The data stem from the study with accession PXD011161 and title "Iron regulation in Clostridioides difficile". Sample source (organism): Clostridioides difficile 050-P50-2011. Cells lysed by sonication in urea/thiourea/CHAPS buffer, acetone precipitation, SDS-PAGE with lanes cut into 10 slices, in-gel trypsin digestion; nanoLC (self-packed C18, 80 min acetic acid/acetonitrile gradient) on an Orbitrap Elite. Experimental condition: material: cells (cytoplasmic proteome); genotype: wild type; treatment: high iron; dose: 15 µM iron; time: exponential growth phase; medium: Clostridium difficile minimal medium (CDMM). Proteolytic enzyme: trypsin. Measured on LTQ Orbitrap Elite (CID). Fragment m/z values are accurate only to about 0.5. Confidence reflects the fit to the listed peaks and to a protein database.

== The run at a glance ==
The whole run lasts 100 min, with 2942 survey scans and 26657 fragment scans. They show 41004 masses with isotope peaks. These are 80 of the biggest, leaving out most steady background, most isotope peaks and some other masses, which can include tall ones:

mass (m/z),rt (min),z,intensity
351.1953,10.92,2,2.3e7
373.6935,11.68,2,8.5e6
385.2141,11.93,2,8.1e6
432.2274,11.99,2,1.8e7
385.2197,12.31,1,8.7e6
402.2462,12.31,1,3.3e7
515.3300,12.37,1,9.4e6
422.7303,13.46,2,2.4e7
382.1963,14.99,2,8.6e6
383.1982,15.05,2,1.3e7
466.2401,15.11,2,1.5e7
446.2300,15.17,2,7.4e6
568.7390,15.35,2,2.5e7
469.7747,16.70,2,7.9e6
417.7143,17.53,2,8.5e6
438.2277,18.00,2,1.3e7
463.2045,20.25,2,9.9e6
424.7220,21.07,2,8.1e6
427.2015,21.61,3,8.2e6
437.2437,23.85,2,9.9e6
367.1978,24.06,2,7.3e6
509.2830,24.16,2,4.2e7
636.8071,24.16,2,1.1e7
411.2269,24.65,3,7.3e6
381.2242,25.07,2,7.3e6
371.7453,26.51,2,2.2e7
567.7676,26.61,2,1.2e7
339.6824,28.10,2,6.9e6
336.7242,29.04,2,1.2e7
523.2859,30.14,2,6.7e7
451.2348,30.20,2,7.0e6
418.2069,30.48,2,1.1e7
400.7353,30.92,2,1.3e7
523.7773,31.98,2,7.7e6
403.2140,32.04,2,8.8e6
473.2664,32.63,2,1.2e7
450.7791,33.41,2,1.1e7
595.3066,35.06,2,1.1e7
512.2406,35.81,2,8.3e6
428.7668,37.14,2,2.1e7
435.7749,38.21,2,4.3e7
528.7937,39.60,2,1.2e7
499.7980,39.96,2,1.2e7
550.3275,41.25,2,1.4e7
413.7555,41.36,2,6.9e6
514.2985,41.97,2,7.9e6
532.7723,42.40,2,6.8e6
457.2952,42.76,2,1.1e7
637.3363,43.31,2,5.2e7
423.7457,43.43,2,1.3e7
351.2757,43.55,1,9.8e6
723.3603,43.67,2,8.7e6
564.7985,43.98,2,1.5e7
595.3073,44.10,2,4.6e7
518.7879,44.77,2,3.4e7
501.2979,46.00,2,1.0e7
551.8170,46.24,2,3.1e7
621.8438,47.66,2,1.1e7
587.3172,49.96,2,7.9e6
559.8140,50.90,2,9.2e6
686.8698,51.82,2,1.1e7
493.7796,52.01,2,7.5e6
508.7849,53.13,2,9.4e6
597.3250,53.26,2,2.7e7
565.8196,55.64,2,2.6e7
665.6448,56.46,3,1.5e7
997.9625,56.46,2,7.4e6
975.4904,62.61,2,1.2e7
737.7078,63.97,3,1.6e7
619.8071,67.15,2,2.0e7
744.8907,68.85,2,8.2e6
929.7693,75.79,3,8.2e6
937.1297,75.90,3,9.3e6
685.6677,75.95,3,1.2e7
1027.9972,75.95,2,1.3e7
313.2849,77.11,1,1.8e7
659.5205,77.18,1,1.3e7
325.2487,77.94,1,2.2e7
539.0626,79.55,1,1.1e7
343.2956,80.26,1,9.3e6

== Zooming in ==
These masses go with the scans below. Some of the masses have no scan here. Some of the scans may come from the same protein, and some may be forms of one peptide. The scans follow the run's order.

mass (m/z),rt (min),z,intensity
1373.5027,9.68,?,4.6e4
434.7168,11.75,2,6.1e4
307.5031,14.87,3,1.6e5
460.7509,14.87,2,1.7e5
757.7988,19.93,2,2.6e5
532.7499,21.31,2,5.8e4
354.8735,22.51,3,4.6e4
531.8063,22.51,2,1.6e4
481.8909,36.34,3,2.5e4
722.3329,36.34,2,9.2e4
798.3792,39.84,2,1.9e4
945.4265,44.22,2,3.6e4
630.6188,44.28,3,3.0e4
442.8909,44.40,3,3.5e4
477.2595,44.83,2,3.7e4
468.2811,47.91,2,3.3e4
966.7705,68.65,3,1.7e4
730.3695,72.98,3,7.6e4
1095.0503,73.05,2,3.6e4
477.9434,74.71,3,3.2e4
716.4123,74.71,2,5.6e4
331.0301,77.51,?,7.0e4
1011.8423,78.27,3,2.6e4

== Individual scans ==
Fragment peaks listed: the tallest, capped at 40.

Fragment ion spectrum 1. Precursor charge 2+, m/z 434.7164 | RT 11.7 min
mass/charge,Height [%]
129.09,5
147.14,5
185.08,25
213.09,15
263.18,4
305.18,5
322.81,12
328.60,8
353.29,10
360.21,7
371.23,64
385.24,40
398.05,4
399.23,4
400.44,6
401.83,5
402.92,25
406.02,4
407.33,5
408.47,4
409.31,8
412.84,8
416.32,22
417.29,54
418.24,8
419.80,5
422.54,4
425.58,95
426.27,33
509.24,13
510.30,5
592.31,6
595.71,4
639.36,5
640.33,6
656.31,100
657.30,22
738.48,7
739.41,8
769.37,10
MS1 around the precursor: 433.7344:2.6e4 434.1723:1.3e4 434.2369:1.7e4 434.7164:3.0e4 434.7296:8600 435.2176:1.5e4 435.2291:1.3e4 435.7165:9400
Peptide candidates: {"VLM(ox)M(ox)NTK": "99%"}
Source protein: Cell shape-determining protein MreB (mreB, A0A031WGH9)
Peak assignments: {"656.31": "y5", "425.58": "parent-H2O^2", "385.24": "y6^2", "185.08": "a2", "657.30": "y5 M+1", "213.09": "b2", "509.24": "y4", "769.37": "y6", "360.21": "b3", "147.14": "y1", "639.36": "y5-NH3", "129.09": "y1-H2O", "510.30": "y4 M+1"}

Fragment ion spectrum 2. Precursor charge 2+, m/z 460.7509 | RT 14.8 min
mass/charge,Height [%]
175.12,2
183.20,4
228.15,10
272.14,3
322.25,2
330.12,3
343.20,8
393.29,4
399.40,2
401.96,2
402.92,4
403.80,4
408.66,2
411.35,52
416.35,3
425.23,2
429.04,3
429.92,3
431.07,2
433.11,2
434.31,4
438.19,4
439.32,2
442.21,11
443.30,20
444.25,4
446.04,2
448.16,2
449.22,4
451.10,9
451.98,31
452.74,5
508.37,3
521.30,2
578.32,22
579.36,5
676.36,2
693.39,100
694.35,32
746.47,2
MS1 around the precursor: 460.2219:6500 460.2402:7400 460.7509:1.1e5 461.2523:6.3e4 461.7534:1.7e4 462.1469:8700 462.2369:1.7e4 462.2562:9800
Peptide candidates: {"VKDGQAFR": "99%"}
Source protein: Sodium:amino acid symporter (NCTC13307_02178, A0A381IAC5)
Peak assignments: {"693.39": "y6", "411.35": "y7^2", "694.35": "y6 M+1", "451.98": "parent-H2O^2", "578.32": "y5", "228.15": "b2", "343.20": "b3", "579.36": "y5 M+1", "393.29": "y3", "322.25": "y2", "746.47": "b7", "521.30": "y4", "175.12": "y1"}

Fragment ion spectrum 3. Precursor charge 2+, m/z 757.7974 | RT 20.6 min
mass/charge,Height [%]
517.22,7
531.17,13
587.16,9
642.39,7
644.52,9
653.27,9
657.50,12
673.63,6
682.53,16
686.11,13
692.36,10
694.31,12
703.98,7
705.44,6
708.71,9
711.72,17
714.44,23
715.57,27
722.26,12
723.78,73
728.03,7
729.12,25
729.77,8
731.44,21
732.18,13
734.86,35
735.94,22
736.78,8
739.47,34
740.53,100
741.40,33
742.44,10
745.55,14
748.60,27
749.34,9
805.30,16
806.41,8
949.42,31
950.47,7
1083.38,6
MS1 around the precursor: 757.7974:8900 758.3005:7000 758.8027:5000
Peptide candidates: none found

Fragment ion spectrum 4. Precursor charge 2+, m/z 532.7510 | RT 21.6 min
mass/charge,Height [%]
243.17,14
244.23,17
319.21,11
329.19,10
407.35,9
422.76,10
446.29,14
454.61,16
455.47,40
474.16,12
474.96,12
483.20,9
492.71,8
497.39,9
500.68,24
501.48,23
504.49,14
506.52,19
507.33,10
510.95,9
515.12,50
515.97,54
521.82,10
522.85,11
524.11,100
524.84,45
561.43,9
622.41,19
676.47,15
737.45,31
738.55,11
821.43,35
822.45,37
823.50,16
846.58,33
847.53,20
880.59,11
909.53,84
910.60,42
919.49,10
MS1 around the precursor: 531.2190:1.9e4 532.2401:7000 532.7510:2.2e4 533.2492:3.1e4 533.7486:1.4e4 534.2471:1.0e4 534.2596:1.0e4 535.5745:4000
Peptide candidates: {"AM(ox)GIDTTDPK": "95%"}
Source protein: Transcription termination/antitermination protein NusG (nusG, A0AB74R8H8)
Peak assignments: {"524.11": "parent-H2O^2", "821.43": "b8", "846.58": "y8", "847.53": "y8 M+1", "244.23": "y2", "676.47": "y6", "561.43": "y5", "497.39": "y9^2"}

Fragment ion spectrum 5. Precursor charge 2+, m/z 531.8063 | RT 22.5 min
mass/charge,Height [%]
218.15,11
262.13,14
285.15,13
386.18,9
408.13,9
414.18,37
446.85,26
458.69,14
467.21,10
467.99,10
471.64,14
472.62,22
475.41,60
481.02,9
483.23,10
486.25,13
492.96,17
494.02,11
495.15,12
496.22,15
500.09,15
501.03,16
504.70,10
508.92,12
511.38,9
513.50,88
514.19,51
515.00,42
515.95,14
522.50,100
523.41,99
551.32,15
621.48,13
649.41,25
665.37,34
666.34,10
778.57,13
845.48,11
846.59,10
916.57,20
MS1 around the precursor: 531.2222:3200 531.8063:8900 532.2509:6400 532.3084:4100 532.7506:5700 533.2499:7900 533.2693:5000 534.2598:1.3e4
Peptide candidates: {"LGNINHPVAK": "99%"}
Source protein: Transporter, LrgB family (yohK, A0AB74QCM2)
Peak assignments: {"522.50": "parent-H2O^2", "475.41": "y9^2", "414.18": "y4", "665.37": "y6", "446.85": "y8^2", "649.41": "b6", "916.57": "b9", "551.32": "y5", "778.57": "y7", "285.15": "b3", "845.48": "b8", "218.15": "y2", "666.34": "y6 M+1"}

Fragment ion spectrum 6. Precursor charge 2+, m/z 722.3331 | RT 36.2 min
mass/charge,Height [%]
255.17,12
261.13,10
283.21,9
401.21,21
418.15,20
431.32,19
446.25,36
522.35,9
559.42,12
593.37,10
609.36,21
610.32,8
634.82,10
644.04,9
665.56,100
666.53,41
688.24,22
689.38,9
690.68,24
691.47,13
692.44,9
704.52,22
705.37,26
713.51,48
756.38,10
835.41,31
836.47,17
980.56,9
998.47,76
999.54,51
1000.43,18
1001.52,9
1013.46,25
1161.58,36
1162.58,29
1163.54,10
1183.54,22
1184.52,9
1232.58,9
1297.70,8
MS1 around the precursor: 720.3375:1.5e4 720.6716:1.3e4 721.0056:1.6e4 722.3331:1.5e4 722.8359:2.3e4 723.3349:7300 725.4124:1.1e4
Peptide candidates: {"GGPAYYM(ox)EQGLNK": "99%"}
Source protein: Sodium:amino acid symporter (NCTC13307_02178, A0A381IAC5)
Peak assignments: {"665.56": "y11^2", "998.47": "y8", "999.54": "y8 M+1", "713.51": "parent-H2O^2", "446.25": "b5", "1161.58": "y9", "835.41": "y7", "1162.58": "y9 M+1", "1013.46": "b9", "1183.54": "b11", "609.36": "b6", "418.15": "y7^2 or a5", "431.32": "y4", "836.47": "y7 M+1", "255.17": "a4", "559.42": "y5", "756.38": "b7", "261.13": "y2", "1184.52": "b11 M+1", "283.21": "b4", "980.56": "y8-H2O", "1232.58": "y10", "1297.70": "b12", "610.32": "b6 M+1"}

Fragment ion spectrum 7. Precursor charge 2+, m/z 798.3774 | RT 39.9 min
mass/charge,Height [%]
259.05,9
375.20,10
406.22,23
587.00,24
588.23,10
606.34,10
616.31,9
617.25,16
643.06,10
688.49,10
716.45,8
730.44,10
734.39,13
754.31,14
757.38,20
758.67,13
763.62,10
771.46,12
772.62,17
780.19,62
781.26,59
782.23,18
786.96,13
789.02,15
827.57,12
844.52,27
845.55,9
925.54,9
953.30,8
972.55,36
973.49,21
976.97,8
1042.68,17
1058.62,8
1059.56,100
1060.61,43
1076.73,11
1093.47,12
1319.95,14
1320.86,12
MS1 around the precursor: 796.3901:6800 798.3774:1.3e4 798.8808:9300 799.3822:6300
Peptide candidates: {"EM(ox)FISGANNLQNNK": "99%"}
Source protein: DAK2 domain-containing protein (KRQ00_000835, A0A9P3WSS9)
Peak assignments: {"1059.56": "y10", "1060.61": "y10 M+1", "972.55": "y9", "844.52": "y7", "587.00": "y11^2", "406.22": "b3-H2O", "973.49": "y9 M+1", "734.39": "b7-H2O", "1093.47": "b10", "375.20": "y3", "730.44": "y6", "606.34": "b5-H2O", "845.55": "y7 M+1", "616.31": "y5", "259.05": "b2-H2O"}

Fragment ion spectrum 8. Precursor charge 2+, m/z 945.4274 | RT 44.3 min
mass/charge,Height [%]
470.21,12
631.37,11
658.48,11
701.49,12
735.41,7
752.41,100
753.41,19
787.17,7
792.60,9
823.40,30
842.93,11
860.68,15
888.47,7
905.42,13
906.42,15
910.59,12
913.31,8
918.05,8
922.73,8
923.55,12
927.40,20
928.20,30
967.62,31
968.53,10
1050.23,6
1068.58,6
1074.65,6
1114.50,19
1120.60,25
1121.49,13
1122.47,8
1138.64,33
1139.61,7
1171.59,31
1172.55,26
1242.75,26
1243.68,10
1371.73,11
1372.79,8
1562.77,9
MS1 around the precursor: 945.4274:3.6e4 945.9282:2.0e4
Peptide candidates: {"GLFSNEAGM(ox)GSAPNAAATAH": "99%"}
Source protein: Sodium:amino acid symporter (NCTC13307_02178, A0A381IAC5)
Peak assignments: {"752.41": "y8", "1138.64": "b12", "1171.59": "y13", "967.62": "y11", "823.40": "y9", "1172.55": "y13 M+1", "1242.75": "y14", "1120.60": "b12-H2O", "1114.50": "y12", "753.41": "y8 M+1", "860.68": "y18^2", "906.42": "b9-NH3", "905.42": "b9-H2O", "1121.49": "b12-H2O M+1", "701.49": "b7-H2O", "470.21": "y5", "923.55": "b9", "910.59": "y10", "1371.73": "y15", "631.37": "b6-NH3", "1243.68": "y14 M+1", "968.53": "y11 M+1", "1562.77": "b17", "1372.79": "y15 M+1", "787.17": "y17^2", "1139.61": "b12 M+1", "735.41": "y8-NH3"}

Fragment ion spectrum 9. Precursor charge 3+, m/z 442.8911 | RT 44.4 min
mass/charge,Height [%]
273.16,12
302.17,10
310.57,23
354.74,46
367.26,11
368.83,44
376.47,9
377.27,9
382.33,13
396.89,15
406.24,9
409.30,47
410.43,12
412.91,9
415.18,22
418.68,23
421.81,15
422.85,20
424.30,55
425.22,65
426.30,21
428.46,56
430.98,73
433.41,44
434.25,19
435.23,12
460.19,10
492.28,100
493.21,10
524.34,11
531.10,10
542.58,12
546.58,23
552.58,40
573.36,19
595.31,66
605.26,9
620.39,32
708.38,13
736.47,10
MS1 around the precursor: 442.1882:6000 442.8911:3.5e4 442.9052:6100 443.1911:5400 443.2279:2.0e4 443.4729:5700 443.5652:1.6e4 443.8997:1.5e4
Peptide candidates: unknown

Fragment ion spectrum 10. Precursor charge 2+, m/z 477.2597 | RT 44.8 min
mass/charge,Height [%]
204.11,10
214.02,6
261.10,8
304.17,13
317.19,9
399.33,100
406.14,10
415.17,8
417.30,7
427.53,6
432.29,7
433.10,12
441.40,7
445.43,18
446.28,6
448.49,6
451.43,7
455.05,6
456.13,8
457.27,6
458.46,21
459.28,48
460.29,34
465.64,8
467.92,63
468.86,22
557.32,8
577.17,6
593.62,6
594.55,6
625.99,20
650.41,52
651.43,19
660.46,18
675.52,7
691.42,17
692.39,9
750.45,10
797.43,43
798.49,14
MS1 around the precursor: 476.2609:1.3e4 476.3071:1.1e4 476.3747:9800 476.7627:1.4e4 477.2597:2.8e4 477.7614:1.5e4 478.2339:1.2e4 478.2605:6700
Peptide candidates: {"GVM(ox)GYLLGK": "99%"}
Source protein: Membrane protein (SAMEA1710456_00913, A0AAX3GX56)
Peak assignments: {"399.33": "y7^2", "467.92": "parent-H2O^2", "650.41": "y6", "797.43": "y7", "651.43": "y6 M+1", "798.49": "y7 M+1", "304.17": "b3", "204.11": "y2", "750.45": "b7", "317.19": "y3"}

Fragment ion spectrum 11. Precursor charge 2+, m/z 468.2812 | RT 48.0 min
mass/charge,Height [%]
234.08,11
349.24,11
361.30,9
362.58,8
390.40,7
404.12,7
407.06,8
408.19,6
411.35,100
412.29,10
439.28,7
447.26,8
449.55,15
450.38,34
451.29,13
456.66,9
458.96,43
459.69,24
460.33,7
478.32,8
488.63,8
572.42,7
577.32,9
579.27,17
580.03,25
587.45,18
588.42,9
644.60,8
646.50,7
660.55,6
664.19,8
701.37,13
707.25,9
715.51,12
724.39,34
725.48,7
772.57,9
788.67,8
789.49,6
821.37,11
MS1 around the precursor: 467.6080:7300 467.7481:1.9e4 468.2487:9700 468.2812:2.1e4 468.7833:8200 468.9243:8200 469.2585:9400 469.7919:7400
Peptide candidates: {"YGQLLTIK": "98%"}
Source protein: DAK2 domain-containing protein (KRQ00_000835, A0A9P3WSS9)
Peak assignments: {"458.96": "parent-H2O^2", "587.45": "y5", "715.51": "y6", "349.24": "b3", "588.42": "y5 M+1", "361.30": "y3", "772.57": "y7", "789.49": "b7"}

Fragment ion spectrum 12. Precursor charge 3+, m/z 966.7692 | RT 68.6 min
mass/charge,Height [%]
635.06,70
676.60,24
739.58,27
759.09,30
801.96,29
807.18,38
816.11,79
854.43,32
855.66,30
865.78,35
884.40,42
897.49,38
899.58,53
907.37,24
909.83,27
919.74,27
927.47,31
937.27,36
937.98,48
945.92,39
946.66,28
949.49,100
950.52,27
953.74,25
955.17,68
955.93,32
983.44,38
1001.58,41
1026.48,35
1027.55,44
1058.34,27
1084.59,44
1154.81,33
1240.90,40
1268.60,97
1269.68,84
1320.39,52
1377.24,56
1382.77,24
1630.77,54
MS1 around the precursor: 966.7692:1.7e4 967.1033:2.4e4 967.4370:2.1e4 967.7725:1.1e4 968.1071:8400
Peptide candidates: {"DFGVDHIIEGGQTM(ox)NPSTEDFM(ox)NAIK": "90%"}
Source protein: DAK2 domain-containing protein (KRQ00_000835, A0A9P3WSS9)
Peak assignments: {"949.49": "b18-H2O^2", "1268.60": "y11 or b12", "816.11": "y14^2 or b15^2", "635.06": "b12^2 or y11^2", "1630.77": "y14 or b15", "1320.39": "b24^2", "1084.59": "y9", "1001.58": "y18^2", "1240.90": "y22^2", "897.49": "b8", "983.44": "y8", "937.27": "y17^2", "1026.48": "b9", "854.43": "y7", "759.09": "b14^2", "1058.34": "y19^2", "739.58": "y6", "676.60": "b13-H2O^2", "1382.77": "y12"}

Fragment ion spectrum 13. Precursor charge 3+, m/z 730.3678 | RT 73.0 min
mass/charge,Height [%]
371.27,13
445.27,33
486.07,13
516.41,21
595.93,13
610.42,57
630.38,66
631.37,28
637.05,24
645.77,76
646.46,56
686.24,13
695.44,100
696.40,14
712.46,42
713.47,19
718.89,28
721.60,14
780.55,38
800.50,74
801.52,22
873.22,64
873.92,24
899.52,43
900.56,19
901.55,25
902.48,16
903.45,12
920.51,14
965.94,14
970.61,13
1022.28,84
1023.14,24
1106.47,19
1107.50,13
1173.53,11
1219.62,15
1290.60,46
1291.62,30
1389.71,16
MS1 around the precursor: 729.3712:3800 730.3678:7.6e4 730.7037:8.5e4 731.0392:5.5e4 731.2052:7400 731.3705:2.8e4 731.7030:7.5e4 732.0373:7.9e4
Peptide candidates: {"SGETEDSTIADLAVAVNAGQIK": "90%"}
Source protein: Enolase (eno, Q181T5)
Peak assignments: {"695.44": "b14^2", "1022.28": "b21^2", "645.77": "b13^2", "800.50": "y8", "630.38": "y6", "873.22": "b18^2", "610.42": "b12^2", "1290.60": "b13", "899.52": "y9", "712.46": "y7-NH3", "780.55": "b16^2", "445.27": "y4", "1291.62": "b13 M+1", "631.37": "y6 M+1", "901.55": "b19^2", "637.05": "b13-H2O^2", "801.52": "y8 M+1", "516.41": "y5", "713.47": "y7-NH3 M+1", "1106.47": "b11", "900.56": "y9 M+1", "1389.71": "b14", "1219.62": "b12", "965.94": "b20^2", "920.51": "b9", "371.27": "y3-NH3", "1107.50": "b11 M+1", "486.07": "y10^2 or b5-H2O", "686.24": "b14-H2O^2", "970.61": "y10"}

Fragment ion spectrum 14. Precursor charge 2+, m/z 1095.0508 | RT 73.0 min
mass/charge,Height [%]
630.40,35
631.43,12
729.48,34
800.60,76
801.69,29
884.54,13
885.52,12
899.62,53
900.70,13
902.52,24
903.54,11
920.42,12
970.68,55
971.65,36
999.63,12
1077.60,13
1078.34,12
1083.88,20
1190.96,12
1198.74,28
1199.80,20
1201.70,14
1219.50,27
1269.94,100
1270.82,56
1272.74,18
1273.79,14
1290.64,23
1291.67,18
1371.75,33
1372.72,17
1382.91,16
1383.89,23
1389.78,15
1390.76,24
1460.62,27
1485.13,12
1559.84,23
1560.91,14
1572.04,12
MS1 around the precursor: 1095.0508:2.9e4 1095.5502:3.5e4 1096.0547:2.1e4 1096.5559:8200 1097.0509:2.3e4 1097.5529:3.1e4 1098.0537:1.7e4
Same neutral mass as scan 13, in a different charge state and at about the same time. Shared peaks include scan 13's b9, b12, b13, b14, y6, y8, y9 and y10.
Peptide candidates: {"SGETEDSTIADLAVAVNAGQIK": "90%"}
Source protein: Enolase (eno, Q181T5)
Peak assignments: {"1269.94": "y13", "800.60": "y8", "1270.82": "y13 M+1", "970.68": "y10", "899.62": "y9", "971.65": "y10 M+1", "630.40": "y6", "729.48": "y7", "1371.75": "b14-H2O", "801.69": "y8 M+1", "1198.74": "y12", "1219.50": "b12", "1460.62": "b15", "902.52": "b9-H2O", "1559.84": "b16", "1290.64": "b13", "1199.80": "y12 M+1", "1083.88": "y11", "1291.67": "b13 M+1", "1272.74": "b13-H2O", "1372.72": "b14-H2O M+1", "1382.91": "y14", "1389.78": "b14", "1273.79": "b13-H2O M+1", "1201.70": "b12-H2O", "1560.91": "b16 M+1", "900.70": "y9 M+1", "631.43": "y6 M+1", "920.42": "b9", "903.54": "b9-H2O M+1"}

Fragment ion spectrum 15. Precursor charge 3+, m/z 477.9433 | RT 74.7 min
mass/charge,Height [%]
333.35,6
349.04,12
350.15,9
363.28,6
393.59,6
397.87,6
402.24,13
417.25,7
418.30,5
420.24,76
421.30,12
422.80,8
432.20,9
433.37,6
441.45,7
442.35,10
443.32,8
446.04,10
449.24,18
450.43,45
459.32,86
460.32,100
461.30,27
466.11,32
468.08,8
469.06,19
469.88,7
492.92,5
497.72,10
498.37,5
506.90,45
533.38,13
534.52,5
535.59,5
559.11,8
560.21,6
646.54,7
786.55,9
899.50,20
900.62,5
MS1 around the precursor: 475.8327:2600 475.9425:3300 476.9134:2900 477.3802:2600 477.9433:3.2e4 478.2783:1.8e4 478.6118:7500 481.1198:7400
Peptide candidates: {"SGSTIIGAVLLGTSR": "99%"}
Source protein: Undecaprenyl-diphosphatase 1 (uppP1, Q18BJ5)
Peak assignments: {"420.24": "y4", "506.90": "b11^2", "450.43": "b10^2", "899.50": "b10", "533.38": "y5", "402.24": "y4-H2O", "421.30": "y4 M+1", "446.04": "b5", "497.72": "b11-H2O^2", "786.55": "b9", "559.11": "b6", "441.45": "b10-H2O^2", "646.54": "y6", "363.28": "y3", "535.59": "b12^2", "534.52": "y5 M+1", "900.62": "b10 M+1"}

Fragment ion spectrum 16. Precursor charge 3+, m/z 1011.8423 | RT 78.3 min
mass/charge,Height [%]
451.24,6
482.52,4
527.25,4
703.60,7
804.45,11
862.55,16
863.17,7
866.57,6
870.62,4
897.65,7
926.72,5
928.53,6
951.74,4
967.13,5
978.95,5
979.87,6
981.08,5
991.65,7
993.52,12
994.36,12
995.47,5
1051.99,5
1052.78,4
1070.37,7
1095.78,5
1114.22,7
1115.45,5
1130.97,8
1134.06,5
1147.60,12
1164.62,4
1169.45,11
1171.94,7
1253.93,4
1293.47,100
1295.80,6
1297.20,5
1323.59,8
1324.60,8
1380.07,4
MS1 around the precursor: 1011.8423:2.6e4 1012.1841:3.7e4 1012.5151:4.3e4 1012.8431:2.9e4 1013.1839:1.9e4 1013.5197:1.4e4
Peptide candidates: {"EGNIIGIAEGNLLSAGDYVDEVTSNLIEK": "90%"}
Source protein: DAK2 domain-containing protein (KRQ00_000835, A0A9P3WSS9)
Peak assignments: {"1147.60": "y10", "1169.45": "y22^2", "804.45": "y7", "1323.59": "b26^2", "703.60": "y6", "897.65": "b9", "1164.62": "b12-NH3", "527.25": "b5", "870.62": "y16^2"}

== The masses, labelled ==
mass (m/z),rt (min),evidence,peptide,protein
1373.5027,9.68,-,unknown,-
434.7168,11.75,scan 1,VLM(ox)M(ox)NTK,mreB
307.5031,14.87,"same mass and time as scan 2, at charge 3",VKDGQAFR,Sodium:amino acid symporter (A0A381IAC5)
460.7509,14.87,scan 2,VKDGQAFR,Sodium:amino acid symporter (A0A381IAC5)
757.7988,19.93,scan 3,unknown,-
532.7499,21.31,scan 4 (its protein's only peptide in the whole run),AM(ox)GIDTTDPK,nusG (rests on one peptide)
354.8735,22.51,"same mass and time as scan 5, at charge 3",LGNINHPVAK,yohK
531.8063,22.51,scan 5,LGNINHPVAK,yohK
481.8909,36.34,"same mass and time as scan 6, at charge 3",GGPAYYM(ox)EQGLNK,Sodium:amino acid symporter (A0A381IAC5)
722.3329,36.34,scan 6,GGPAYYM(ox)EQGLNK,Sodium:amino acid symporter (A0A381IAC5)
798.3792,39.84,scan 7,EM(ox)FISGANNLQNNK,DAK2 domain-containing protein (A0A9P3WSS9)
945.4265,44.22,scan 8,GLFSNEAGM(ox)GSAPNAAATAH,Sodium:amino acid symporter (A0A381IAC5)
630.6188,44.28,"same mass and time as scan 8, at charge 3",GLFSNEAGM(ox)GSAPNAAATAH,Sodium:amino acid symporter (A0A381IAC5)
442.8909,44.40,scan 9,unknown,-
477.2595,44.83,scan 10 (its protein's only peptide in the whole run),GVM(ox)GYLLGK,Membrane protein (A0AAX3GX56) (rests on one peptide)
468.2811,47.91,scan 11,YGQLLTIK,DAK2 domain-containing protein (A0A9P3WSS9)
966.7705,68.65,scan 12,DFGVDHIIEGGQTM(ox)NPSTEDFM(ox)NAIK,DAK2 domain-containing protein (A0A9P3WSS9)
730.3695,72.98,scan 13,SGETEDSTIADLAVAVNAGQIK,eno
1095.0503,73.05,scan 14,SGETEDSTIADLAVAVNAGQIK,eno
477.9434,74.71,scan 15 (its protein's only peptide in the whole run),SGSTIIGAVLLGTSR,uppP1 (rests on one peptide)
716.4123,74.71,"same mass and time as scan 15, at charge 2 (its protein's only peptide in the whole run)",SGSTIIGAVLLGTSR,uppP1 (rests on one peptide)
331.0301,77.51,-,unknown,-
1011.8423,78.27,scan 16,EGNIIGIAEGNLLSAGDYVDEVTSNLIEK,DAK2 domain-containing protein (A0A9P3WSS9)

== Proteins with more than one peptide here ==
- Scans 2, 6 and 8: 3 peptides of Sodium:amino acid symporter (NCTC13307_02178, A0A381IAC5). These scans cover residues 132-152 and 276-295 of its 483 residues.
- Scans 7, 11, 12 and 16: 4 peptides of DAK2 domain-containing protein (KRQ00_000835, A0A9P3WSS9). These scans cover residues 12-25, 293-300, 349-374 and 464-492 of its 547 residues.